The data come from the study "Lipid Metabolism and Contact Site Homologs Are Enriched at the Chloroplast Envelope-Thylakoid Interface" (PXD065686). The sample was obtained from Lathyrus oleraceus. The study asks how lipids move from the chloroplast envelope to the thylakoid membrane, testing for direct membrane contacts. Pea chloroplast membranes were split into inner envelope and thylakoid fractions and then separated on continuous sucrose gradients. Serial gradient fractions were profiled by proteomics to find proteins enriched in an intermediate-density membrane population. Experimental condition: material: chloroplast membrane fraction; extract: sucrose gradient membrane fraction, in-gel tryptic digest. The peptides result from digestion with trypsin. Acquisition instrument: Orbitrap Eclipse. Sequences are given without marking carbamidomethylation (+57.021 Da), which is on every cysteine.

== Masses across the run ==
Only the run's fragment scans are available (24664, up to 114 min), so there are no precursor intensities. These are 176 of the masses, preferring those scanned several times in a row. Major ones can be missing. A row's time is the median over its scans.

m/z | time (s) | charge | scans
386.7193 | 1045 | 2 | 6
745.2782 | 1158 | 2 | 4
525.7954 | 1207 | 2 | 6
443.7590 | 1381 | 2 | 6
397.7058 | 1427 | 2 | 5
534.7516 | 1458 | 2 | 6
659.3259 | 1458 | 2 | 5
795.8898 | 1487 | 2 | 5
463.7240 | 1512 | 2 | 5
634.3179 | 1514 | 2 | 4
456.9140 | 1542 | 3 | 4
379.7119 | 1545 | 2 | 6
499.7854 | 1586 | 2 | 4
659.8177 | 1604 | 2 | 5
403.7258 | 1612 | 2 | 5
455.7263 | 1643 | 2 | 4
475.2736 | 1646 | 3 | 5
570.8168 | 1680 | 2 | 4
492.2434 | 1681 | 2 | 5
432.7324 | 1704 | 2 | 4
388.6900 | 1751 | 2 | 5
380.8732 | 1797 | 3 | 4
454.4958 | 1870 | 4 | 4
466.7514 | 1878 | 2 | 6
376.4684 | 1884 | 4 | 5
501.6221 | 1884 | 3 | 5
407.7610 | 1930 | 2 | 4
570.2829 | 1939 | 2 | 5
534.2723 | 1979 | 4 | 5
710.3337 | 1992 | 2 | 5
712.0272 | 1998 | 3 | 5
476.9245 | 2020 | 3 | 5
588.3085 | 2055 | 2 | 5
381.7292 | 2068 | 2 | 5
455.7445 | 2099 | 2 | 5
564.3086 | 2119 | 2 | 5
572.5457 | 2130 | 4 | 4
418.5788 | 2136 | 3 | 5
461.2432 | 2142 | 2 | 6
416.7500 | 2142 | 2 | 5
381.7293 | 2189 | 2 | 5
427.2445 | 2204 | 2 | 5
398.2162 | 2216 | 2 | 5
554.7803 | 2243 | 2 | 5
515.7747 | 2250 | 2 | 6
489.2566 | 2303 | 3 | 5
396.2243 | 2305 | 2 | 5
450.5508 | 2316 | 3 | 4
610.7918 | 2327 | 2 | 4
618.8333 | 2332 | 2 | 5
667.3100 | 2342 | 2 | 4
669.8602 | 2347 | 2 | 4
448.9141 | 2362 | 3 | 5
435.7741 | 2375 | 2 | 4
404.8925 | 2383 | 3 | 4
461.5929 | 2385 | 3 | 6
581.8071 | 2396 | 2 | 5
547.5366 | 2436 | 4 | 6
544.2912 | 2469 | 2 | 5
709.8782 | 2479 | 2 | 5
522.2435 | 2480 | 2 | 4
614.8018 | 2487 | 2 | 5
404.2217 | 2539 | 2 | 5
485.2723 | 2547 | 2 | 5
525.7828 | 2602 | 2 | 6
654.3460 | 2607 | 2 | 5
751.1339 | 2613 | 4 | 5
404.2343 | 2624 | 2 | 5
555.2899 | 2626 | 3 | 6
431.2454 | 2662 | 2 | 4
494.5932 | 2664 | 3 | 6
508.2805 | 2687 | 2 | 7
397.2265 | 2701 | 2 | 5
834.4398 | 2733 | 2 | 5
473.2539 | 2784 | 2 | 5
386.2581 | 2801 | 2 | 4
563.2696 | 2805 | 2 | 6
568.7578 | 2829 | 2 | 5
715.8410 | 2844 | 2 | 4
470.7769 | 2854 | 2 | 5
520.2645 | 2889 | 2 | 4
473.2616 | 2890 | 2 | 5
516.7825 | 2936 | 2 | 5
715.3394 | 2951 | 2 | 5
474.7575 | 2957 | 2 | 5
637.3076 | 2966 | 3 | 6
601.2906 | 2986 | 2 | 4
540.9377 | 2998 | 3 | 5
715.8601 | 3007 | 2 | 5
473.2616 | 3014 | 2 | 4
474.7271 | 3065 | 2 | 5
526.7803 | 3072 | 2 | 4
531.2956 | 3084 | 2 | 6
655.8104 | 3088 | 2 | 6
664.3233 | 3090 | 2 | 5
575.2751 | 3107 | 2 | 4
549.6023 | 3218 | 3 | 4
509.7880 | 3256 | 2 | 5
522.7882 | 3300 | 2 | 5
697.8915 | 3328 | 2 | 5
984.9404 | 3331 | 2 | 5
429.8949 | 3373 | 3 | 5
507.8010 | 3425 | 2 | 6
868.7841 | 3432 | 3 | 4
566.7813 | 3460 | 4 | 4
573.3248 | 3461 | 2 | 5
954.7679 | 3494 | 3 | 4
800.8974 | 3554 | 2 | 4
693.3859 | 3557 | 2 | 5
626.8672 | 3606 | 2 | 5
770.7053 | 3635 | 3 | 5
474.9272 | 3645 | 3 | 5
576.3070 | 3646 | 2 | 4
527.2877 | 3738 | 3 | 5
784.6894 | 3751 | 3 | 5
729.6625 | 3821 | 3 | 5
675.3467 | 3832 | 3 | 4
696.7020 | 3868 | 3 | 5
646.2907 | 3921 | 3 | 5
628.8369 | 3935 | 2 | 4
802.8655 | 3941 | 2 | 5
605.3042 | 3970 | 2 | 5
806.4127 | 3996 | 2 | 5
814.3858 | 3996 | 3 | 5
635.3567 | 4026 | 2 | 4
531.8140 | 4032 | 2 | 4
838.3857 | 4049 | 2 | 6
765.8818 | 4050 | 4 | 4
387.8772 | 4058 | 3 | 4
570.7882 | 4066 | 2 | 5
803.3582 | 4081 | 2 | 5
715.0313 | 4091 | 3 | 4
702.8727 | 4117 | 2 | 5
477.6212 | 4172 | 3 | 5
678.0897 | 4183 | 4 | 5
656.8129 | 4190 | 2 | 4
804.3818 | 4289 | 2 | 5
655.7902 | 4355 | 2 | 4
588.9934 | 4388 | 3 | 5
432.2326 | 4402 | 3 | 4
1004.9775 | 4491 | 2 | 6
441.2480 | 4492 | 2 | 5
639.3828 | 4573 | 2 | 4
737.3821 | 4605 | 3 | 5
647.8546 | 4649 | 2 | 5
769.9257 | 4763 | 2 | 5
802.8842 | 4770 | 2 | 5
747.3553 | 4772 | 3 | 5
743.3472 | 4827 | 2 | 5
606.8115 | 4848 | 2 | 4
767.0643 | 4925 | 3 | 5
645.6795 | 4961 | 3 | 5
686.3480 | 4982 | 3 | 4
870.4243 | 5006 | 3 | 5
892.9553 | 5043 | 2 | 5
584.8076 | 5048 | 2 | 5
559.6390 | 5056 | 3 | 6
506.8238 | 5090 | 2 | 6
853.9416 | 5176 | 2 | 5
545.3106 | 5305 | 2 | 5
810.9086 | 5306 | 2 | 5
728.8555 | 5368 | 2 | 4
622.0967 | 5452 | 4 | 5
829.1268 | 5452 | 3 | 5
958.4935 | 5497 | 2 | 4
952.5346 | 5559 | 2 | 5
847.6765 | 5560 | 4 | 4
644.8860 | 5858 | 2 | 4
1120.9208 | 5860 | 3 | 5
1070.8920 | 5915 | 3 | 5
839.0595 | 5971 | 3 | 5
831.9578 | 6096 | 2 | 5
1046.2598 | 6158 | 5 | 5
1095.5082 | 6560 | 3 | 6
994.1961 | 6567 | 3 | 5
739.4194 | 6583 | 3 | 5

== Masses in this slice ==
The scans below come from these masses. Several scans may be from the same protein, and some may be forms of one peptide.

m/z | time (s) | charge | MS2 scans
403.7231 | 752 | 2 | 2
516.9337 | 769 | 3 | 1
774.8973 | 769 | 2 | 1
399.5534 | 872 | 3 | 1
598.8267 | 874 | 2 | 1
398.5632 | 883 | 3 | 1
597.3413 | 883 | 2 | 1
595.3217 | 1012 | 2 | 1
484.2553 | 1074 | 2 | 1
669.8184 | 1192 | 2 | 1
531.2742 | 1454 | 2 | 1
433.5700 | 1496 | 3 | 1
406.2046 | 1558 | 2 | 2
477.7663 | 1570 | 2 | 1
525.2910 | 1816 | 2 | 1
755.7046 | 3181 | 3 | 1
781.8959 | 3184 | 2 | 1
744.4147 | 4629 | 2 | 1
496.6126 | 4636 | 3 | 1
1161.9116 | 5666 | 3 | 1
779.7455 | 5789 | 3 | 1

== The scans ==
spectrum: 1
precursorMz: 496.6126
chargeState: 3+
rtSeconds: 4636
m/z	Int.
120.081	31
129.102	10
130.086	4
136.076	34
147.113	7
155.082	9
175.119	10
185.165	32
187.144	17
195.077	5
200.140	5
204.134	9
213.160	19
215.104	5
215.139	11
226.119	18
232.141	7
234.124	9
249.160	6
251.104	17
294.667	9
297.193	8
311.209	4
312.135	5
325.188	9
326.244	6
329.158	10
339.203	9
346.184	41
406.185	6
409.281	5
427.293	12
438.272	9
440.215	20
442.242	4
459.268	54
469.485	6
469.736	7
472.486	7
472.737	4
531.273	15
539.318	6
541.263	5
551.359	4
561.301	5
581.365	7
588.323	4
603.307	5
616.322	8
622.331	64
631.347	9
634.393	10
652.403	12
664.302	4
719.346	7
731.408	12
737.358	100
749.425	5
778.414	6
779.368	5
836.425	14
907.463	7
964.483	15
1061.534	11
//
Ranking: {"IVLTPGAVDYLNGR": "99%"}
Protein: Large ribosomal subunit protein uL4c (KIW84_046333, A0A9D4XMU7)
What each peak is: {"136.076": "Imm-Y", "155.082": "int(PG)", "175.119": "y1", "185.165": "a2", "187.144": "int(LT-CO)", "213.160": "b2", "215.104": "int(VD)", "215.139": "int(LT)", "226.119": "int(PGA)", "232.141": "y2", "325.188": "int(PGAV)", "326.244": "b3", "329.158": "y3-NH3", "346.184": "y3", "409.281": "b4-H2O", "427.293": "b4", "440.215": "int(PGAVD)", "442.242": "y4-NH3", "459.268": "y4", "531.273": "y10²⁺", "581.365": "b6", "622.331": "y5", "634.393": "b7-H2O", "652.403": "b7", "719.346": "y6-H2O", "737.358": "y6", "836.425": "y7", "907.463": "y8", "964.483": "y9", "1061.534": "y10"}

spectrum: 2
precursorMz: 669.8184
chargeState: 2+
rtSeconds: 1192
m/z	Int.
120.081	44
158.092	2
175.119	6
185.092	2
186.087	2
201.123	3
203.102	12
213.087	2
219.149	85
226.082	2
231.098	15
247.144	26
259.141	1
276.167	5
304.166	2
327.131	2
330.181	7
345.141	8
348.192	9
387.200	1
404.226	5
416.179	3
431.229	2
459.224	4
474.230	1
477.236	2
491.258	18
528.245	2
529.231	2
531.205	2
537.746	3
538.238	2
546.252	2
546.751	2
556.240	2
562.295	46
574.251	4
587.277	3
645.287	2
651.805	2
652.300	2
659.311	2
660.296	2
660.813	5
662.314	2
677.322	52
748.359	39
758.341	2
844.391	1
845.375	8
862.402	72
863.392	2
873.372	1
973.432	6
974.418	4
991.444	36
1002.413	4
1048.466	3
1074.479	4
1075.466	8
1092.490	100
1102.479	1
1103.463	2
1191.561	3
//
Ranking: {"FVTENADASQTR": "99%"}
Protein: Mechanosensitive ion channel protein 2, chloroplastic-like (KIW84_022986, A0A9D4YHN9)
What each peak is: {"120.081": "Imm-F", "158.092": "y1-NH3", "175.119": "y1", "186.087": "int(NA)", "201.123": "int(VT)", "203.102": "int(TE-CO)", "213.087": "int(TE-H2O)", "219.149": "a2", "231.098": "int(TE)", "247.144": "b2", "259.141": "y2-NH3", "276.167": "y2", "327.131": "int(TEN-H2O)", "330.181": "b3-H2O", "345.141": "int(TEN)", "348.192": "b3", "387.200": "y3-NH3", "404.226": "y3", "416.179": "int(TENA)", "459.224": "b4-H2O", "474.230": "y4-NH3", "477.236": "b4", "491.258": "y4", "537.746": "y10-H2O²⁺", "538.238": "y10-NH3²⁺", "546.751": "y10²⁺", "562.295": "y5", "574.251": "b5-NH3", "587.277": "y11-H2O²⁺", "645.287": "b6-NH3", "659.311": "y6-H2O", "660.296": "y6-NH3", "660.813": "precursor-H2O²⁺", "662.314": "b6", "677.322": "y6", "748.359": "y7", "844.391": "y8-H2O", "845.375": "y8-NH3", "862.402": "y8", "973.432": "y9-H2O", "974.418": "y9-NH3", "991.444": "y9", "1074.479": "y10-H2O", "1075.466": "y10-NH3", "1092.490": "y10", "1191.561": "y11"}

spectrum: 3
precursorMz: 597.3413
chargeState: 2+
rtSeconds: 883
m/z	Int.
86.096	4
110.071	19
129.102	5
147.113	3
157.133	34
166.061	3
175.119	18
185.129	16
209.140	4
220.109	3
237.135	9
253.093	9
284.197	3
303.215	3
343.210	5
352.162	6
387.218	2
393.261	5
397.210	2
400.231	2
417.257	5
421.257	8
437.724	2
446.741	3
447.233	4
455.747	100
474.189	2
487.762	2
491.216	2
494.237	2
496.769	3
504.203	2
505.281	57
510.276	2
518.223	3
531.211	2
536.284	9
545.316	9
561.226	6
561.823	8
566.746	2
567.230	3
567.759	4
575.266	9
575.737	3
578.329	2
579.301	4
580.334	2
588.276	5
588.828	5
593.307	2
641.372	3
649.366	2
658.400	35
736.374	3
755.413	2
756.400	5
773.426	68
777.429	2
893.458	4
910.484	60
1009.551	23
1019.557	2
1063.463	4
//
Ranking: {"AIVHDLQNKR": "99%"}
Protein: Large ribosomal subunit protein uL4c (KIW84_046333, A0A9D4XMU7)
What each peak is: {"86.096": "Imm-L/I", "110.071": "Imm-H", "157.133": "a2", "175.119": "y1", "185.129": "b2", "209.140": "int(VH-CO)", "237.135": "int(VH)", "253.093": "int(HD)", "284.197": "b3", "303.215": "y2", "352.162": "int(VHD)", "387.218": "y6²⁺", "393.261": "a4", "400.231": "y3-NH3", "417.257": "y3", "421.257": "b4", "437.724": "b8-NH3²⁺", "446.741": "y7-H2O²⁺", "447.233": "y7-NH3²⁺", "455.747": "y7²⁺", "494.237": "int(HDLQ)", "496.769": "y8-NH3²⁺", "505.281": "y8²⁺", "536.284": "b5", "545.316": "y4", "561.823": "y9²⁺", "588.828": "precursor-NH3²⁺", "641.372": "y5-NH3", "649.366": "b6", "658.400": "y5", "755.413": "y6-H2O", "756.400": "y6-NH3", "773.426": "y6", "777.429": "b7", "893.458": "y7-NH3", "910.484": "y7", "1009.551": "y8", "1019.557": "b9"}

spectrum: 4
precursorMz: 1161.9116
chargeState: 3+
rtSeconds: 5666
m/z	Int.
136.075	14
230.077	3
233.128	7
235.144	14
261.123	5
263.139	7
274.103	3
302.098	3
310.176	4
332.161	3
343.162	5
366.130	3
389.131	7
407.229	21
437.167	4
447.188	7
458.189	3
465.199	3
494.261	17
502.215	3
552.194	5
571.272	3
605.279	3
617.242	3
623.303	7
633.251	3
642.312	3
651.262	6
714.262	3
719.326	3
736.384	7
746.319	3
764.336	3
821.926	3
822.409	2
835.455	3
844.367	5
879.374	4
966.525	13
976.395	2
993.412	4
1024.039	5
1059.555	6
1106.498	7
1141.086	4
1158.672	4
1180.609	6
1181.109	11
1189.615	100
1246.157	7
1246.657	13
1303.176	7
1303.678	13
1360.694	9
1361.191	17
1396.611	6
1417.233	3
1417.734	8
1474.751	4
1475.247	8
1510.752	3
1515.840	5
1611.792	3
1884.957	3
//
Ranking: {"VYSDADLDNIPYADSETVSNRPLLVIESPYK": "99%"}
Protein: Mechanosensitive ion channel protein 2, chloroplastic-like (KIW84_022986, A0A9D4YHN9)
What each peak is: {"136.075": "Imm-Y", "230.077": "int(DN)", "233.128": "int(PY-CO)", "235.144": "a2", "261.123": "int(PY)", "263.139": "b2", "274.103": "int(SDA)", "302.098": "int(DAD)", "310.176": "y2", "332.161": "b3-H2O", "343.162": "int(LDN)", "366.130": "int(YSD)", "389.131": "int(SDAD)", "407.229": "y3", "437.167": "int(YSDA)", "447.188": "b4-H2O", "458.189": "int(DLDN)", "465.199": "b4", "494.261": "y4", "623.303": "y5", "633.251": "b6-H2O", "651.262": "b6", "736.384": "y6", "835.455": "y7", "879.374": "b8", "966.525": "y17²⁺", "976.395": "b9-NH3", "993.412": "b9", "1024.039": "y18²⁺", "1059.555": "y19²⁺", "1106.498": "b10", "1141.086": "y20²⁺", "1158.672": "y10", "1180.609": "y21-H2O²⁺", "1181.109": "y21-NH3²⁺", "1189.615": "y21²⁺", "1246.157": "y22²⁺", "1246.657": "y22²⁺ 13C", "1303.176": "y23²⁺", "1303.678": "y23²⁺ 13C", "1360.694": "y24²⁺", "1361.191": "y24²⁺ 13C", "1417.233": "y25²⁺", "1417.734": "y25²⁺ 13C", "1474.751": "y26²⁺", "1475.247": "y26²⁺ 13C", "1515.840": "y13"}

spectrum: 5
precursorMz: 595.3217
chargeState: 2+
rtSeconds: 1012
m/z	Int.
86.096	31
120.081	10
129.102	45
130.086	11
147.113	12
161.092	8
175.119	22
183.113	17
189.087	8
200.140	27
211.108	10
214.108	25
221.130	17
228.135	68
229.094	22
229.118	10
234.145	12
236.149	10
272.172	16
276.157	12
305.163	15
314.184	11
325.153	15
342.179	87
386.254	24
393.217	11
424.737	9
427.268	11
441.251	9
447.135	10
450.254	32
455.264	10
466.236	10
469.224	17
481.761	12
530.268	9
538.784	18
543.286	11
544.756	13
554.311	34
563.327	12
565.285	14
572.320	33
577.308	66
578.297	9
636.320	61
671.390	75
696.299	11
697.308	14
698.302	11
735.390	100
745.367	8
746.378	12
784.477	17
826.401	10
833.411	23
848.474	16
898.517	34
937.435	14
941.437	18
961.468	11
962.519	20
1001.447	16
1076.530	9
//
Ranking: {"INNIVADM[+15.9949]RK": "99%"}
Protein: Mechanosensitive ion channel protein 2, chloroplastic-like (KIW84_022986, A0A9D4YHN9)
What each peak is: {"86.096": "Imm-L/I", "129.102": "y1-H2O", "130.086": "y1-NH3", "147.113": "y1", "200.140": "a2", "211.108": "b2-NH3", "228.135": "b2", "229.094": "int(NN)", "314.184": "a3", "325.153": "b3-NH3", "342.179": "b3", "386.254": "y3-CH4SO", "424.737": "y7²⁺", "427.268": "a4", "441.251": "int(NNIV)", "450.254": "y3", "455.264": "b4", "481.761": "y8²⁺", "530.268": "y9-NH3²⁺", "538.784": "y9²⁺", "563.327": "precursor-CH4SO²⁺", "565.285": "y4", "572.320": "y5-CH4SO", "636.320": "y5", "671.390": "y6-CH4SO", "735.390": "y6", "784.477": "y7-CH4SO", "848.474": "y7", "898.517": "y8-CH4SO", "962.519": "y8"}

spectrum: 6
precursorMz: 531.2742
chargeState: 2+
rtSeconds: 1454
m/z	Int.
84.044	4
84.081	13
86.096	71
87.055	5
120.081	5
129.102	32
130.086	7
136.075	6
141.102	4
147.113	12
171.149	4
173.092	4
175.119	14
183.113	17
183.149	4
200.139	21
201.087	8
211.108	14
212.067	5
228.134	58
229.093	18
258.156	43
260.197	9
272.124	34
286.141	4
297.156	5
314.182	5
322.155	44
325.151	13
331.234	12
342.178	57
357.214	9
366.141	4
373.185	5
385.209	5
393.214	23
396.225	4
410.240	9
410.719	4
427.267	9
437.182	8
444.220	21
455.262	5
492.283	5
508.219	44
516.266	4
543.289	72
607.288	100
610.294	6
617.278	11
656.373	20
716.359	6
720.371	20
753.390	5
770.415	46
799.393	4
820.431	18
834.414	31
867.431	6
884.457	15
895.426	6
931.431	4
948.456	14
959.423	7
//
Compared with scan 5, the neutral mass is about 128.10 Da lighter. Recurring here: scan 5's b2, b3 and b4. Moved by the same mass: that scan's y3 to 322.155 (y2 here), y4 to 437.182 (y3 here), y5 to 508.219 (y4 here), y6 to 607.288 (y5 here), y7 to 720.371 (y6 here).
Ranking: {"INNIVADM[+15.9949]R": "99%"}
Protein: Mechanosensitive ion channel protein 2, chloroplastic-like (KIW84_022986, A0A9D4YHN9)
What each peak is: {"86.096": "Imm-L/I", "87.055": "Imm-N", "175.119": "y1", "200.139": "a2", "211.108": "b2-NH3", "228.134": "b2", "229.093": "int(NN)", "258.156": "y2-CH4SO", "286.141": "int(VAD)", "314.182": "a3", "322.155": "y2", "325.151": "b3-NH3", "342.178": "b3", "373.185": "y3-CH4SO", "427.267": "a4", "437.182": "y3", "444.220": "y4-CH4SO", "455.262": "b4", "508.219": "y4", "543.289": "y5-CH4SO", "607.288": "y5", "656.373": "y6-CH4SO", "720.371": "y6", "770.415": "y7-CH4SO", "834.414": "y7", "884.457": "y8-CH4SO", "931.431": "y8-NH3", "948.456": "y8"}

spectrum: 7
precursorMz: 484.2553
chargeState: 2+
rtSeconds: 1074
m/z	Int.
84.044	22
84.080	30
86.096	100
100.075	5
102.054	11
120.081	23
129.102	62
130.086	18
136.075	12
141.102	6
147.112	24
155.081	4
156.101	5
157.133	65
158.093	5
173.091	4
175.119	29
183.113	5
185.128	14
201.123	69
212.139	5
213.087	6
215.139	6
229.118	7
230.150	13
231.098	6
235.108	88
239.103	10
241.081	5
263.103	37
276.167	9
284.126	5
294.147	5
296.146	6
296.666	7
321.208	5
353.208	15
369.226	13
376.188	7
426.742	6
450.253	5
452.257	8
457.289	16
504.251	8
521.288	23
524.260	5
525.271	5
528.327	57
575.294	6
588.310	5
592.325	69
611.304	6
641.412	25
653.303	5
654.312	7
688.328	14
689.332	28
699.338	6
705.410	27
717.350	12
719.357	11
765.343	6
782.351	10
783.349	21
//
Ranking: {"DFIAAM[+15.9949]KR": "99%"}
Protein: Large ribosomal subunit protein uL4c (KIW84_046333, A0A9D4XMU7)
What each peak is: {"84.080": "Imm-K-NH3", "86.096": "Imm-L/I", "120.081": "Imm-F", "158.093": "y1-NH3", "175.119": "y1", "235.108": "a2", "263.103": "b2", "296.666": "y5²⁺", "321.208": "y6-CH4SO²⁺", "353.208": "y6²⁺", "376.188": "b3", "426.742": "y7²⁺", "450.253": "y3", "452.257": "precursor-CH4SO²⁺", "457.289": "y4-CH4SO", "521.288": "y4", "528.327": "y5-CH4SO", "575.294": "y5-NH3", "592.325": "y5", "641.412": "y6-CH4SO", "705.410": "y6"}

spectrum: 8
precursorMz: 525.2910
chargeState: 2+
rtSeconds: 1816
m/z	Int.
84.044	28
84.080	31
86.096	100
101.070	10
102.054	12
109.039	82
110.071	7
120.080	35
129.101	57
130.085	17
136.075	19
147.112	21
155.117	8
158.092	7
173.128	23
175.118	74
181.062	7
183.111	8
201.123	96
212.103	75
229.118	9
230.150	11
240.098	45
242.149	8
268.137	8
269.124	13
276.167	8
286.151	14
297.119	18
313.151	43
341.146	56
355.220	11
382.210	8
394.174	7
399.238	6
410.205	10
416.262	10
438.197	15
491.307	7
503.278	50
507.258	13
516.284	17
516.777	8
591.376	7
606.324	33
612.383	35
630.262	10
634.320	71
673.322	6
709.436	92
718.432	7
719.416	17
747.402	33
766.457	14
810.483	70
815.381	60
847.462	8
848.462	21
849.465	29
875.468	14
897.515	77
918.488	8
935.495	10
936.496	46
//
Ranking: not identified

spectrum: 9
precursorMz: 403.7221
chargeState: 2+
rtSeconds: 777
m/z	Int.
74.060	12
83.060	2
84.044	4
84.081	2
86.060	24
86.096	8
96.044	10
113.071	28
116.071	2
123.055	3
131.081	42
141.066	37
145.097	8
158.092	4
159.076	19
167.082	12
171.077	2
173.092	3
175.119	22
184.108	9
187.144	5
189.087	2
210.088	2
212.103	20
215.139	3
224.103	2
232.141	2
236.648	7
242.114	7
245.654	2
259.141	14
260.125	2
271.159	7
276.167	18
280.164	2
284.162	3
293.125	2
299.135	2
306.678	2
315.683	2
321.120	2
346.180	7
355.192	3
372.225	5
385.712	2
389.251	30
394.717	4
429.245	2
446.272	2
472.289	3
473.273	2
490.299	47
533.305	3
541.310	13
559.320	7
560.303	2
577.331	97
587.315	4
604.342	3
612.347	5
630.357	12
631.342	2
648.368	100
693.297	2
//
Ranking: {"GTASTLTR": "99%"}
Protein: Large ribosomal subunit protein uL4c (KIW84_046333, A0A9D4XMU7)
What each peak is: {"74.060": "Imm-T", "86.096": "Imm-L/I", "131.081": "a2", "141.066": "b2-H2O", "145.097": "int(TA-CO)", "158.092": "y1-NH3", "159.076": "b2", "171.077": "int(ST-H2O)", "173.092": "int(TA)", "175.119": "y1", "187.144": "int(TL-CO)", "189.087": "int(ST)", "212.103": "b3-H2O", "215.139": "int(TL)", "236.648": "y4-H2O²⁺", "242.114": "int(TAS-H2O)", "245.654": "y4²⁺", "259.141": "y2-NH3", "260.125": "int(TAS)", "276.167": "y2", "280.164": "y5-H2O²⁺", "299.135": "b4-H2O", "315.683": "y6-H2O²⁺", "372.225": "y3-NH3", "389.251": "y3", "394.717": "precursor-H2O²⁺", "472.289": "y4-H2O", "473.273": "y4-NH3", "490.299": "y4", "559.320": "y5-H2O", "560.303": "y5-NH3", "577.331": "y5", "630.357": "y6-H2O", "631.342": "y6-NH3", "648.368": "y6"}

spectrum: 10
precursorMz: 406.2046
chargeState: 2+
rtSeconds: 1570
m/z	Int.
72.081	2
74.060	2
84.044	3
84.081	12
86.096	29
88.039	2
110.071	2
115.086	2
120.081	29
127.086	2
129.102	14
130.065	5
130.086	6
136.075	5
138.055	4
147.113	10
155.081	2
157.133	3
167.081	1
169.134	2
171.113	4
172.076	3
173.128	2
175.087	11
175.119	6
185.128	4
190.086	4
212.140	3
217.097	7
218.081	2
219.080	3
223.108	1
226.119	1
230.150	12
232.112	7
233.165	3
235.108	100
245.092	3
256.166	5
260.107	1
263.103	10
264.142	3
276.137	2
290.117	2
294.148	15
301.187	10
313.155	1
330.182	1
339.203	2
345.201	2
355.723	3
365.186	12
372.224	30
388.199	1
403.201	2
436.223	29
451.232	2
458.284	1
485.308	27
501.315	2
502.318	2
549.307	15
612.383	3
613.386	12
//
Compared with scan 7, this peptide measures about 156.10 Da lighter. Recurring here: that scan's b2. Shifted by that mass: that scan's y3 to 294.148 (y2 here), y4 to 365.186 (y3 here), y5 to 436.223 (y4 here), y6 to 549.307 (y5 here).
Ranking: {"DFIAAM[+15.9949]K": "99%"}
Protein: Large ribosomal subunit protein uL4c (KIW84_046333, A0A9D4XMU7)
What each peak is: {"84.081": "Imm-K-NH3", "86.096": "Imm-L/I", "88.039": "a1", "120.081": "Imm-F", "129.102": "y1-H2O", "130.086": "y1-NH3", "147.113": "y1", "157.133": "int(IA-CO)", "185.128": "int(IA)", "219.080": "int(AM[+15.9949])", "230.150": "y2-CH4SO", "235.108": "a2", "245.092": "b2-H2O", "256.166": "int(IAA)", "263.103": "b2", "276.137": "y2-H2O", "290.117": "int(AAM[+15.9949])", "294.148": "y2", "301.187": "y3-CH4SO", "365.186": "y3", "372.224": "y4-CH4SO", "403.201": "int(IAAM[+15.9949])", "436.223": "y4", "485.308": "y5-CH4SO", "549.307": "y5"}

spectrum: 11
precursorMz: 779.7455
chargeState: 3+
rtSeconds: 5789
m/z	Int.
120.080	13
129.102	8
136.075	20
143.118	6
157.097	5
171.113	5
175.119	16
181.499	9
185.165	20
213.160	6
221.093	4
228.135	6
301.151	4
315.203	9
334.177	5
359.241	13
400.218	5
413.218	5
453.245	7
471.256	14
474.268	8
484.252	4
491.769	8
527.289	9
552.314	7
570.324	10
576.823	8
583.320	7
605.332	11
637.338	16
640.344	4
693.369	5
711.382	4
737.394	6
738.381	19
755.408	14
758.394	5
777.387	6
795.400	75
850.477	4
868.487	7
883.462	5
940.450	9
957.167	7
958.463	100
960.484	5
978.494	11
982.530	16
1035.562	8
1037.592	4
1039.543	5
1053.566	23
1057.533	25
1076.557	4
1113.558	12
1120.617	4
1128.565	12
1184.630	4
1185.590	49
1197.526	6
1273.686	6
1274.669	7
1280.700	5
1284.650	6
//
Ranking: {"VATGAAVGGAIGGAVGAVYGTYDAIR": "99%"}
Protein: Uncharacterized protein (KIW84_056114, A0A9D4WYF6)
What each peak is: {"129.102": "int(VG-CO)", "136.075": "Imm-Y", "143.118": "a2", "157.097": "int(VG)", "171.113": "b2", "175.119": "y1", "221.093": "int(YG)", "228.135": "int(AVG)", "301.151": "int(ATGA)", "334.177": "int(AVY)", "359.241": "y3", "400.218": "b5", "453.245": "b6-H2O", "471.256": "b6", "474.268": "y4", "552.314": "b7-H2O", "570.324": "b7", "637.338": "y5", "737.394": "b10-H2O", "738.381": "y6", "755.408": "b10", "777.387": "y7-H2O", "795.400": "y7", "850.477": "b11-H2O", "868.487": "b11", "940.450": "y8-H2O", "958.463": "y8", "982.530": "b13", "1035.562": "b14-H2O", "1053.566": "b14", "1057.533": "y9", "1128.565": "y10", "1185.590": "y11", "1280.700": "b17", "1284.650": "y12"}

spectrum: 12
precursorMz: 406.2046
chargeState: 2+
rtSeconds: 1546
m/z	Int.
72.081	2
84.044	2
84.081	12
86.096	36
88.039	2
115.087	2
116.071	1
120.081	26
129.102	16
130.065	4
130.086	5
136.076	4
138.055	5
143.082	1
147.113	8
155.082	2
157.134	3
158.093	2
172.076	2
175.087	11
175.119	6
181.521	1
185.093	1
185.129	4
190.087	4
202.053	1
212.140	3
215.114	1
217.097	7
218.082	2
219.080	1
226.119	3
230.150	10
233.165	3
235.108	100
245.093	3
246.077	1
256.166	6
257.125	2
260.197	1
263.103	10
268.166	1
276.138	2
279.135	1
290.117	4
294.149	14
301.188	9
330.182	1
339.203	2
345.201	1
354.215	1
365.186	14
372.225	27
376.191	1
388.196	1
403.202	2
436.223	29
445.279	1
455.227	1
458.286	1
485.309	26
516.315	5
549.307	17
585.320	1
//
Same precursor as scan 10 and at about the same time. Recurring here: that scan's b2, y1, y2, y3, y4 and y5.
Ranking: {"DFIAAM[+15.9949]K": "99%"}
Protein: Large ribosomal subunit protein uL4c (KIW84_046333, A0A9D4XMU7)
What each peak is: {"84.081": "Imm-K-NH3", "86.096": "Imm-L/I", "88.039": "a1", "115.087": "int(AA-CO)", "120.081": "Imm-F", "129.102": "y1-H2O", "130.086": "y1-NH3", "143.082": "int(AA)", "147.113": "y1", "157.134": "int(IA-CO)", "185.129": "int(IA)", "219.080": "int(AM[+15.9949])", "230.150": "y2-CH4SO", "235.108": "a2", "245.093": "b2-H2O", "256.166": "int(IAA)", "263.103": "b2", "276.138": "y2-H2O", "290.117": "int(AAM[+15.9949])", "294.149": "y2", "301.188": "y3-CH4SO", "365.186": "y3", "372.225": "y4-CH4SO", "376.191": "b3", "403.202": "int(IAAM[+15.9949])", "436.223": "y4", "485.309": "y5-CH4SO", "549.307": "y5"}

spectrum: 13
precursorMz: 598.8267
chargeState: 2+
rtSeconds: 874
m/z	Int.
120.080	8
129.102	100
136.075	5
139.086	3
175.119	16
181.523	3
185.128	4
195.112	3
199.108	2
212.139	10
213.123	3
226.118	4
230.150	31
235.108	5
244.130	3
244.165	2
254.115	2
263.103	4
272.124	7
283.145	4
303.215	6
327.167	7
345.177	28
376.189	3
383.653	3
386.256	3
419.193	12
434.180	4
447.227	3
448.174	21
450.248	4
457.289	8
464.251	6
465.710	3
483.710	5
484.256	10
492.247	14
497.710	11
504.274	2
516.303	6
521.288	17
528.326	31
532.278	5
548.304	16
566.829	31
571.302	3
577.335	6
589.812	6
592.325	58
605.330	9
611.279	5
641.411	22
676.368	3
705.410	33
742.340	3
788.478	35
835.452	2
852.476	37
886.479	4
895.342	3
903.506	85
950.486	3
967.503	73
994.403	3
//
Compared with scan 7, the neutral mass is about 229.14 Da heavier. Recurring here: scan 7's y1, y3, y4, y5 and y6. Moved by the same mass: scan 7's b2 to 492.247 (b4 here), b3 to 605.330 (b5 here).
Ranking: {"TKDFIAAM[+15.9949]KR": "99%"}
Protein: Large ribosomal subunit protein uL4c (KIW84_046333, A0A9D4XMU7)
What each peak is: {"120.080": "Imm-F", "175.119": "y1", "185.128": "int(IA)", "212.139": "b2-H2O", "213.123": "b2-NH3", "230.150": "b2", "235.108": "int(DF-CO)", "244.130": "int(KD)", "263.103": "int(DF)", "303.215": "y2", "327.167": "b3-H2O", "345.177": "b3", "376.189": "int(DFI)", "447.227": "int(DFIA)", "450.248": "y3", "457.289": "y4-CH4SO", "464.251": "a4", "484.256": "y8²⁺", "492.247": "b4", "516.303": "y9-CH4SO²⁺", "521.288": "y4", "528.326": "y5-CH4SO", "548.304": "y9²⁺", "566.829": "precursor-CH4SO²⁺", "577.335": "a5", "592.325": "y5", "605.330": "b5", "641.411": "y6-CH4SO", "676.368": "b6", "705.410": "y6", "788.478": "y7-CH4SO", "835.452": "y7-NH3", "852.476": "y7", "903.506": "y8-CH4SO", "950.486": "y8-NH3", "967.503": "y8"}

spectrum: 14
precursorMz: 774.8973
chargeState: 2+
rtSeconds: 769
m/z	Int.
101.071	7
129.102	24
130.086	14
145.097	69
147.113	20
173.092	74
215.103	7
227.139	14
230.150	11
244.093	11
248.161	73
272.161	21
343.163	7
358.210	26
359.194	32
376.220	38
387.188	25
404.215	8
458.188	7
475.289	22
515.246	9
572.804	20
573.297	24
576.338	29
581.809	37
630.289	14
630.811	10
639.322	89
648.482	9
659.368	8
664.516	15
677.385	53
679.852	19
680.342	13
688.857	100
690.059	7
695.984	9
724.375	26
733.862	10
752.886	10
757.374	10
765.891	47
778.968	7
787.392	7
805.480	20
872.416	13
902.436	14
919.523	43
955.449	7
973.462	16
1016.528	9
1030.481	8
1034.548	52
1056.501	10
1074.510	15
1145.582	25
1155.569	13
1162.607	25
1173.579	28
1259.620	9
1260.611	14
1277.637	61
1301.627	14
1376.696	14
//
Ranking: {"TAVDQDNKTTVQTK": "99%"}
Protein: Mechanosensitive ion channel protein 2, chloroplastic-like (KIW84_022986, A0A9D4YHN9)
What each peak is: {"101.071": "Imm-Q", "129.102": "y1-H2O", "130.086": "y1-NH3", "145.097": "a2", "147.113": "y1", "173.092": "b2", "215.103": "int(VD)", "230.150": "y2-H2O", "244.093": "int(DQ)", "248.161": "y2", "272.161": "b3", "343.163": "int(VDQ)", "358.210": "y3-H2O", "359.194": "y3-NH3", "376.220": "y3", "387.188": "b4", "458.188": "int(VDQD)", "475.289": "y4", "515.246": "b5", "572.804": "y10-H2O²⁺", "573.297": "y10-NH3²⁺", "576.338": "y5", "581.809": "y10²⁺", "630.811": "y11-NH3²⁺", "639.322": "y11²⁺", "659.368": "y6-H2O", "677.385": "y6", "679.852": "y12-H2O²⁺", "680.342": "y12-NH3²⁺", "688.857": "y12²⁺", "724.375": "y13²⁺", "765.891": "precursor-H2O²⁺", "805.480": "y7", "872.416": "b8", "919.523": "y8", "955.449": "b9-H2O", "973.462": "b9", "1034.548": "y9", "1056.501": "b10-H2O", "1074.510": "b10", "1145.582": "y10-NH3", "1155.569": "b11-H2O", "1162.607": "y10", "1173.579": "b11", "1259.620": "y11-H2O", "1260.611": "y11-NH3", "1277.637": "y11", "1301.627": "b12", "1376.696": "y12"}

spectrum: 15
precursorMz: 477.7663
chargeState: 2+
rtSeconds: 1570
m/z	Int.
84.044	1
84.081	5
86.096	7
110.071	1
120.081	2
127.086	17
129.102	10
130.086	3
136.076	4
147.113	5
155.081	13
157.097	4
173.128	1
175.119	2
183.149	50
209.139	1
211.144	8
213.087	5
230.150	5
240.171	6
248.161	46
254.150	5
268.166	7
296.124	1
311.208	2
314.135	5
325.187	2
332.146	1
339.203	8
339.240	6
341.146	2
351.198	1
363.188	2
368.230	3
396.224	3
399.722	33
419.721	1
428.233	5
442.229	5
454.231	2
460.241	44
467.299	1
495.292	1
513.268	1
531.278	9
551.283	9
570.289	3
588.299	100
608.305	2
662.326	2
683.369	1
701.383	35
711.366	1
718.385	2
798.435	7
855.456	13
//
Ranking: {"VGPIGAPDTK": "99%"}
Protein: Mechanosensitive ion channel protein 2, chloroplastic-like (KIW84_022986, A0A9D4YHN9)
What each peak is: {"84.081": "Imm-K-NH3", "86.096": "Imm-L/I", "127.086": "int(GP-CO)", "129.102": "a2", "130.086": "y1-NH3", "147.113": "y1", "155.081": "int(GP)", "157.097": "b2", "183.149": "int(PI-CO)", "211.144": "int(PI)", "213.087": "int(PD)", "230.150": "y2-H2O", "248.161": "y2", "254.150": "b3", "268.166": "int(GPI)", "296.124": "int(PDT-H2O)", "314.135": "int(PDT)", "325.187": "int(GPIG)", "339.203": "int(PIGA)", "341.146": "int(GAPD)", "351.198": "y7²⁺", "363.188": "y3", "399.722": "y8²⁺", "419.721": "y9-NH3²⁺", "428.233": "y9²⁺", "442.229": "y4-H2O", "460.241": "y4", "467.299": "a6", "495.292": "b6", "513.268": "y5-H2O", "531.278": "y5", "551.283": "int(PIGAPD)", "570.289": "y6-H2O", "588.299": "y6", "683.369": "y7-H2O", "701.383": "y7", "798.435": "y8", "855.456": "y9"}

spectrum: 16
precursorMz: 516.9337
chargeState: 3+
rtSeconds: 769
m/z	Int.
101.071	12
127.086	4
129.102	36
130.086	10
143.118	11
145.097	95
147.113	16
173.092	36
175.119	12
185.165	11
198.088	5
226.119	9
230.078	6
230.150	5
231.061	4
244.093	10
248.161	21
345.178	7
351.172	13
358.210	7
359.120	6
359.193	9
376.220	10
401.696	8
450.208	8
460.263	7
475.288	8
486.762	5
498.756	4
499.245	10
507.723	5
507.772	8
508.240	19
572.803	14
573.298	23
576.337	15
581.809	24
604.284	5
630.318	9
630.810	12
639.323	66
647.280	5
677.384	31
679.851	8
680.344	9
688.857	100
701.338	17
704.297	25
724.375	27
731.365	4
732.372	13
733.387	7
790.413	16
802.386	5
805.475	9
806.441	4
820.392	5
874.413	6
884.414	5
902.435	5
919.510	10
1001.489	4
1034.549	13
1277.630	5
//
The same neutral mass as scan 14, at another charge and at about the same time. Shared peaks include scan 14's y7, y8, y9, y10²⁺, y11, y11²⁺, y12²⁺ and y13²⁺.
Ranking: {"TAVDQDNKTTVQTK": "99%"}
Protein: Mechanosensitive ion channel protein 2, chloroplastic-like (KIW84_022986, A0A9D4YHN9)
What each peak is: {"101.071": "Imm-Q", "129.102": "y1-H2O", "130.086": "y1-NH3", "145.097": "a2", "147.113": "y1", "173.092": "b2", "230.078": "int(DN)", "230.150": "y2-H2O", "244.093": "int(DQ)", "248.161": "y2", "358.210": "y3-H2O", "359.120": "int(DQD)", "359.193": "y3-NH3", "376.220": "y3", "460.263": "y8²⁺", "475.288": "y4", "572.803": "y10-H2O²⁺", "573.298": "y10-NH3²⁺", "576.337": "y5", "581.809": "y10²⁺", "630.318": "y11-H2O²⁺", "630.810": "y11-NH3²⁺", "639.323": "y11²⁺", "677.384": "y6", "679.851": "y12-H2O²⁺", "680.344": "y12-NH3²⁺", "688.857": "y12²⁺", "724.375": "y13²⁺", "805.475": "y7", "919.510": "y8", "1034.549": "y9", "1277.630": "y11"}

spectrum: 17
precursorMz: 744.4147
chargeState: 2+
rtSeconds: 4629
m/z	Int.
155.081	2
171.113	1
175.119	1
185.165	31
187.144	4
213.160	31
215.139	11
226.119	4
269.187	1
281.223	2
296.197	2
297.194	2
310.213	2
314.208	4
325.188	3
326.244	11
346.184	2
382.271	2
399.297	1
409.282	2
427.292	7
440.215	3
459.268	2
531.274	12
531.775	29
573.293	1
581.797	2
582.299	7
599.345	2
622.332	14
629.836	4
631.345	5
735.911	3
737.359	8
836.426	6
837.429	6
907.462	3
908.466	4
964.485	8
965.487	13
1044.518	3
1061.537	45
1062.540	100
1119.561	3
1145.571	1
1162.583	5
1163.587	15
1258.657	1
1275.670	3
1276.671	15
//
The same neutral mass as scan 1, in a different charge state and at about the same time. Shared peaks include scan 1's y4, y5, y6, y7, y8, y9, y10 and y10²⁺.
Ranking: {"IVLTPGAVDYLNGR": "99%"}
Protein: Large ribosomal subunit protein uL4c (KIW84_046333, A0A9D4XMU7)
What each peak is: {"155.081": "int(PG)", "171.113": "int(AV)", "175.119": "y1", "185.165": "a2", "187.144": "int(LT-CO)", "213.160": "b2", "215.139": "int(LT)", "226.119": "int(PGA)", "296.197": "int(VLT-H2O)", "314.208": "int(VLT)", "325.188": "int(PGAV)", "326.244": "b3", "346.184": "y3", "399.297": "a4", "409.282": "b4-H2O", "427.292": "b4", "440.215": "int(PGAVD)", "459.268": "y4", "531.274": "y10²⁺", "581.797": "y11²⁺", "622.332": "y5", "737.359": "y6", "836.426": "y7", "837.429": "y7 13C", "907.462": "y8", "964.485": "y9", "1044.518": "y10-NH3", "1061.537": "y10", "1162.583": "y11", "1275.670": "y12"}

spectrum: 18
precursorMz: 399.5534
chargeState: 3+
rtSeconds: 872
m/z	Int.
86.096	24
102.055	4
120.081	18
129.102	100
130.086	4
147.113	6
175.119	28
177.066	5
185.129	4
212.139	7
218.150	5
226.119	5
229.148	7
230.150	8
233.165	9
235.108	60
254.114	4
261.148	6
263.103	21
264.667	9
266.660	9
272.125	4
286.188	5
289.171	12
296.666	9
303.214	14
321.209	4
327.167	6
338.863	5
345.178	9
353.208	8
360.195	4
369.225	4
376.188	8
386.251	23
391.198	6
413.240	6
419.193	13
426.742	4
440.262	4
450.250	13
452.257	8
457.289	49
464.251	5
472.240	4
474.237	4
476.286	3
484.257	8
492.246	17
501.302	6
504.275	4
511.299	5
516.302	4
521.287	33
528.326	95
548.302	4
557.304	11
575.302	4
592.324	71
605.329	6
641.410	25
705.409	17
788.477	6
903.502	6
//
The same neutral mass as scan 13, at another charge and at about the same time. Recurring here: scan 13's y1, y2, y3, y4, y5, y6, y8²⁺ and y9²⁺.
Ranking: {"TKDFIAAM[+15.9949]KR": "99%"}
Protein: Large ribosomal subunit protein uL4c (KIW84_046333, A0A9D4XMU7)
What each peak is: {"86.096": "Imm-L/I", "120.081": "Imm-F", "175.119": "y1", "212.139": "b2-H2O", "229.148": "y4-CH4SO²⁺", "230.150": "b2", "261.148": "y4²⁺", "264.667": "y5-CH4SO²⁺", "286.188": "y2-NH3", "296.666": "y5²⁺", "303.214": "y2", "321.209": "y6-CH4SO²⁺", "327.167": "b3-H2O", "345.178": "b3", "353.208": "y6²⁺", "376.188": "int(DFI)", "386.251": "y3-CH4SO", "391.198": "int(KDF)", "426.742": "y7²⁺", "450.250": "y3", "452.257": "y8-CH4SO²⁺", "457.289": "y4-CH4SO", "464.251": "a4", "474.237": "b4-H2O", "484.257": "y8²⁺", "492.246": "b4", "516.302": "y9-CH4SO²⁺", "521.287": "y4", "528.326": "y5-CH4SO", "548.302": "y9²⁺", "575.302": "y5-NH3", "592.324": "y5", "605.329": "b5", "641.410": "y6-CH4SO", "705.409": "y6", "788.477": "y7-CH4SO", "903.502": "y8-CH4SO"}

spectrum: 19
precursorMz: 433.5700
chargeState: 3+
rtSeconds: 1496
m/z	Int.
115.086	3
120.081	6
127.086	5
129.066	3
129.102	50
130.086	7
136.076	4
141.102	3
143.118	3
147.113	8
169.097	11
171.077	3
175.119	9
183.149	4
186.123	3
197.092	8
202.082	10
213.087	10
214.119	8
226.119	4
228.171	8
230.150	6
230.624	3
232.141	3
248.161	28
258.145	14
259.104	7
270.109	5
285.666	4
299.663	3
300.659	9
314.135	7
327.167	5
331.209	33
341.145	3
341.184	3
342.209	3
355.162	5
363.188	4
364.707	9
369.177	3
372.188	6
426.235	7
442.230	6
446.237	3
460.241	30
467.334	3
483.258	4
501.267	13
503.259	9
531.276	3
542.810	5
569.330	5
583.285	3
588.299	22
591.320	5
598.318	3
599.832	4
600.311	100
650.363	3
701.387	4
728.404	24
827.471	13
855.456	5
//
Against scan 15, this peptide measures about 344.17 Da heavier. The peaks in common include that scan's y1, y2, y3, y4, y5, y6, y7 and y9. Moved by the same mass: that scan's b2 to 501.267 (b5 here), b3 to 598.318 (b6 here).
Ranking: {"TDKVGPIGAPDTK": "99%"}
Protein: Mechanosensitive ion channel protein 2, chloroplastic-like (KIW84_022986, A0A9D4YHN9)
What each peak is: {"129.102": "y1-H2O", "130.086": "y1-NH3", "147.113": "y1", "226.119": "int(GAP)", "230.150": "y2-H2O", "230.624": "y4²⁺", "248.161": "y2", "299.663": "b6²⁺", "314.135": "int(PDT)", "327.167": "b3-H2O", "341.145": "int(GAPD)", "363.188": "y3", "426.235": "b4-H2O", "442.230": "y4-H2O", "460.241": "y4", "483.258": "b5-H2O", "501.267": "b5", "531.276": "y5", "588.299": "y6", "598.318": "b6", "701.387": "y7", "855.456": "y9"}
Another precursor seems to contribute: VNSGLVKPGDVGR (3+, m/z 433.25): y1 175.119, b2 214.119, y2 232.141, y3 331.209, y4 446.237, y5 503.259, y6 600.311, y7 728.404, y8 827.471

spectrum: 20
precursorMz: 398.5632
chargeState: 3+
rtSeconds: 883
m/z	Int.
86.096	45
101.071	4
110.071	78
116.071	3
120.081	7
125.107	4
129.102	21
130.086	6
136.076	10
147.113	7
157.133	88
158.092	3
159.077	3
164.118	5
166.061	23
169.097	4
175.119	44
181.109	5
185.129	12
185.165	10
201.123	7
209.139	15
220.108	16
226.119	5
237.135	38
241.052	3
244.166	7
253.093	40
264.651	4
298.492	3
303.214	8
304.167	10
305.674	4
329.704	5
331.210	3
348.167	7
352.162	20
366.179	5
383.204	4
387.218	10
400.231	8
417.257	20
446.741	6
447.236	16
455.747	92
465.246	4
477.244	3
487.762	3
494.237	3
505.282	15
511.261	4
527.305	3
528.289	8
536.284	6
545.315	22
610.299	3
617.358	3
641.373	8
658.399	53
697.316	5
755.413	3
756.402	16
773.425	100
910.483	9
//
The same neutral mass as scan 3, in a different charge state and at about the same time. Recurring here: that scan's y3, y4, y5, y6, y6²⁺, y7, y7²⁺ and y8²⁺.
Ranking: {"AIVHDLQNKR": "99%"}
Protein: Large ribosomal subunit protein uL4c (KIW84_046333, A0A9D4XMU7)
What each peak is: {"86.096": "Imm-L/I", "101.071": "Imm-Q", "110.071": "Imm-H", "157.133": "a2", "158.092": "y1-NH3", "175.119": "y1", "185.129": "b2", "209.139": "int(VH-CO)", "237.135": "int(VH)", "253.093": "int(HD)", "264.651": "y4-NH3²⁺", "303.214": "y2", "304.167": "y7³⁺", "329.704": "y5²⁺", "352.162": "int(VHD)", "366.179": "int(HDL)", "387.218": "y6²⁺", "400.231": "y3-NH3", "417.257": "y3", "446.741": "y7-H2O²⁺", "447.236": "y7-NH3²⁺", "455.747": "y7²⁺", "465.246": "int(IVHD)", "494.237": "int(HDLQ)", "505.282": "y8²⁺", "527.305": "y4-H2O", "528.289": "y4-NH3", "536.284": "b5", "545.315": "y4", "641.373": "y5-NH3", "658.399": "y5", "755.413": "y6-H2O", "756.402": "y6-NH3", "773.425": "y6", "910.483": "y7"}

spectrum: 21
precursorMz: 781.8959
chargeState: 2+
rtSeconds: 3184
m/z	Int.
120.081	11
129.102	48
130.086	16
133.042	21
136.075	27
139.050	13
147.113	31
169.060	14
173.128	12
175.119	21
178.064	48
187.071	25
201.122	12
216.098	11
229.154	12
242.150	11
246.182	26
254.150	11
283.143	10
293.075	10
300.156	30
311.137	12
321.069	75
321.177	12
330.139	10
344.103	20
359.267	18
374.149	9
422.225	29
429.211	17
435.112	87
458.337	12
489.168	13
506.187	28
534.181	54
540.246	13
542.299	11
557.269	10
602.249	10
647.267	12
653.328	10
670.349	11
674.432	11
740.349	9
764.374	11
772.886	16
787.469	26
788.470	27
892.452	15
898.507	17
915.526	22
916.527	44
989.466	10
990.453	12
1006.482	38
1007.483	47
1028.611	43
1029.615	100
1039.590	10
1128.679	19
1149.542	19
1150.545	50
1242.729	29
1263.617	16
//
Ranking: {"CCNVLQNSQVIVK as its M+1 isotope": "99%"}
Protein: Mechanosensitive ion channel protein 2, chloroplastic-like (KIW84_022986, A0A9D4YHN9)
What each peak is: {"129.102": "y1-H2O", "130.086": "y1-NH3", "133.042": "a1", "147.113": "y1", "229.154": "y2-NH3", "246.182": "y2", "293.075": "a2", "321.069": "b2", "330.139": "int(QNS)", "359.267": "y3", "374.149": "int(CNV)", "429.211": "int(NSQV)", "435.112": "b3", "458.337": "y4", "506.187": "a4", "534.181": "b4", "647.267": "b5", "772.886": "precursor-NH3²⁺", "787.469": "y7", "788.470": "y7 13C", "898.507": "y8-NH3", "915.526": "y8", "916.527": "y8 13C", "1028.611": "y9", "1029.615": "y9 13C"}

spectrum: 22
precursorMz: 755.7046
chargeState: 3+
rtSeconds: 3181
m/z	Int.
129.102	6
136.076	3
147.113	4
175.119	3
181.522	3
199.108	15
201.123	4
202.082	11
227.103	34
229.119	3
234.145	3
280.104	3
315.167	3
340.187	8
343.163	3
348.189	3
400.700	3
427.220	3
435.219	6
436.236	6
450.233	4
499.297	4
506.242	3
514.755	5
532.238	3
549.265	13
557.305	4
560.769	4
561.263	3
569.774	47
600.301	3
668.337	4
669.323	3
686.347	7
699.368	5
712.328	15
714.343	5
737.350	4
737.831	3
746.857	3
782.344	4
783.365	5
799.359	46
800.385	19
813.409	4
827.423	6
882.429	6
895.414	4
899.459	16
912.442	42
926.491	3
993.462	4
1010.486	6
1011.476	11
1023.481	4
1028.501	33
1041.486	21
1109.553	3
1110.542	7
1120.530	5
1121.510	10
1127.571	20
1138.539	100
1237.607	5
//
Ranking: {"SNLNKENVEVPEISYNSNSK": "99%"}
Protein: Mechanosensitive ion channel protein 2, chloroplastic-like (KIW84_022986, A0A9D4YHN9)
What each peak is: {"129.102": "y1-H2O", "136.076": "Imm-Y", "147.113": "y1", "199.108": "int(PE-CO)", "201.123": "int(IS)", "202.082": "b2", "227.103": "int(PE)", "229.119": "int(VE)", "234.145": "y2", "315.167": "b3", "340.187": "int(PEI)", "343.163": "int(ENV)", "348.189": "y3", "400.700": "b7²⁺", "427.220": "int(PEIS)", "435.219": "y4", "450.233": "b8²⁺", "506.242": "b9-NH3²⁺", "514.755": "b9²⁺", "532.238": "y5-NH3", "549.265": "y5", "557.305": "b5", "560.769": "y10-H2O²⁺", "561.263": "y10-NH3²⁺", "569.774": "y10²⁺", "668.337": "b6-H2O", "669.323": "b6-NH3", "686.347": "b6", "712.328": "y6", "783.365": "b7-NH3", "799.359": "y7", "800.385": "b7", "882.429": "b8-NH3", "895.414": "y8-NH3", "899.459": "b8", "912.442": "y8", "1010.486": "b9-H2O", "1011.476": "b9-NH3", "1023.481": "y9-H2O", "1028.501": "b9", "1041.486": "y9", "1109.553": "b10-H2O", "1110.542": "b10-NH3", "1120.530": "y10-H2O", "1121.510": "y10-NH3", "1127.571": "b10", "1138.539": "y10", "1237.607": "y11"}

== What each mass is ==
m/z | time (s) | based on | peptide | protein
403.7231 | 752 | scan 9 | GTASTLTR | Large ribosomal subunit protein uL4c (A0A9D4XMU7)
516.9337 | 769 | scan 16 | TAVDQDNKTTVQTK | Mechanosensitive ion channel protein 2, chloroplastic-like (A0A9D4YHN9)
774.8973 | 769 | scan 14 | TAVDQDNKTTVQTK | Mechanosensitive ion channel protein 2, chloroplastic-like (A0A9D4YHN9)
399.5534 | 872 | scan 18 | TKDFIAAM[+15.9949]KR | Large ribosomal subunit protein uL4c (A0A9D4XMU7)
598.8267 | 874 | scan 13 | TKDFIAAM[+15.9949]KR | Large ribosomal subunit protein uL4c (A0A9D4XMU7)
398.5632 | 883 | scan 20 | AIVHDLQNKR | Large ribosomal subunit protein uL4c (A0A9D4XMU7)
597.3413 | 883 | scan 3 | AIVHDLQNKR | Large ribosomal subunit protein uL4c (A0A9D4XMU7)
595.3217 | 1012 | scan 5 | INNIVADM[+15.9949]RK | Mechanosensitive ion channel protein 2, chloroplastic-like (A0A9D4YHN9)
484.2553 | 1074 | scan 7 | DFIAAM[+15.9949]KR | Large ribosomal subunit protein uL4c (A0A9D4XMU7)
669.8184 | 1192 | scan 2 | FVTENADASQTR | Mechanosensitive ion channel protein 2, chloroplastic-like (A0A9D4YHN9)
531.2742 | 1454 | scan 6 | INNIVADM[+15.9949]R | Mechanosensitive ion channel protein 2, chloroplastic-like (A0A9D4YHN9)
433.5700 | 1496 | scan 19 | TDKVGPIGAPDTK | Mechanosensitive ion channel protein 2, chloroplastic-like (A0A9D4YHN9)
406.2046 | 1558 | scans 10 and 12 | DFIAAM[+15.9949]K | Large ribosomal subunit protein uL4c (A0A9D4XMU7)
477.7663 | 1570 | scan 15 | VGPIGAPDTK | Mechanosensitive ion channel protein 2, chloroplastic-like (A0A9D4YHN9)
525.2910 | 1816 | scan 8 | unassigned | -
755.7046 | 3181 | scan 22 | SNLNKENVEVPEISYNSNSK | Mechanosensitive ion channel protein 2, chloroplastic-like (A0A9D4YHN9)
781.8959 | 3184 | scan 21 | CCNVLQNSQVIVK as its M+1 isotope | Mechanosensitive ion channel protein 2, chloroplastic-like (A0A9D4YHN9)
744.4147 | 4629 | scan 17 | IVLTPGAVDYLNGR | Large ribosomal subunit protein uL4c (A0A9D4XMU7)
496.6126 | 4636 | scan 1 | IVLTPGAVDYLNGR | Large ribosomal subunit protein uL4c (A0A9D4XMU7)
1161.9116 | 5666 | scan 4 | VYSDADLDNIPYADSETVSNRPLLVIESPYK | Mechanosensitive ion channel protein 2, chloroplastic-like (A0A9D4YHN9)
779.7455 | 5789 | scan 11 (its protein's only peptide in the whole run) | VATGAAVGGAIGGAVGAVYGTYDAIR | Uncharacterized protein (A0A9D4WYF6) (rests on one peptide)

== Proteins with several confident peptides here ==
- Scans 1, 3, 7, 9, 10, 12, 13, 17, 18 and 20: 6 peptides of Large ribosomal subunit protein uL4c (KIW84_046333, A0A9D4XMU7). These scans cover residues 89-98, 100-107, 190-199 and 248-261 of its 313 residues.
- Scans 2, 4, 5, 6, 14, 15, 16, 19, 21 and 22: 9 peptides of Mechanosensitive ion channel protein 2, chloroplastic-like (KIW84_022986, A0A9D4YHN9). These scans cover residues 103-115, 222-233, 376-385, 462-492, 506-519, 524-536 and 575-594 of its 714 residues.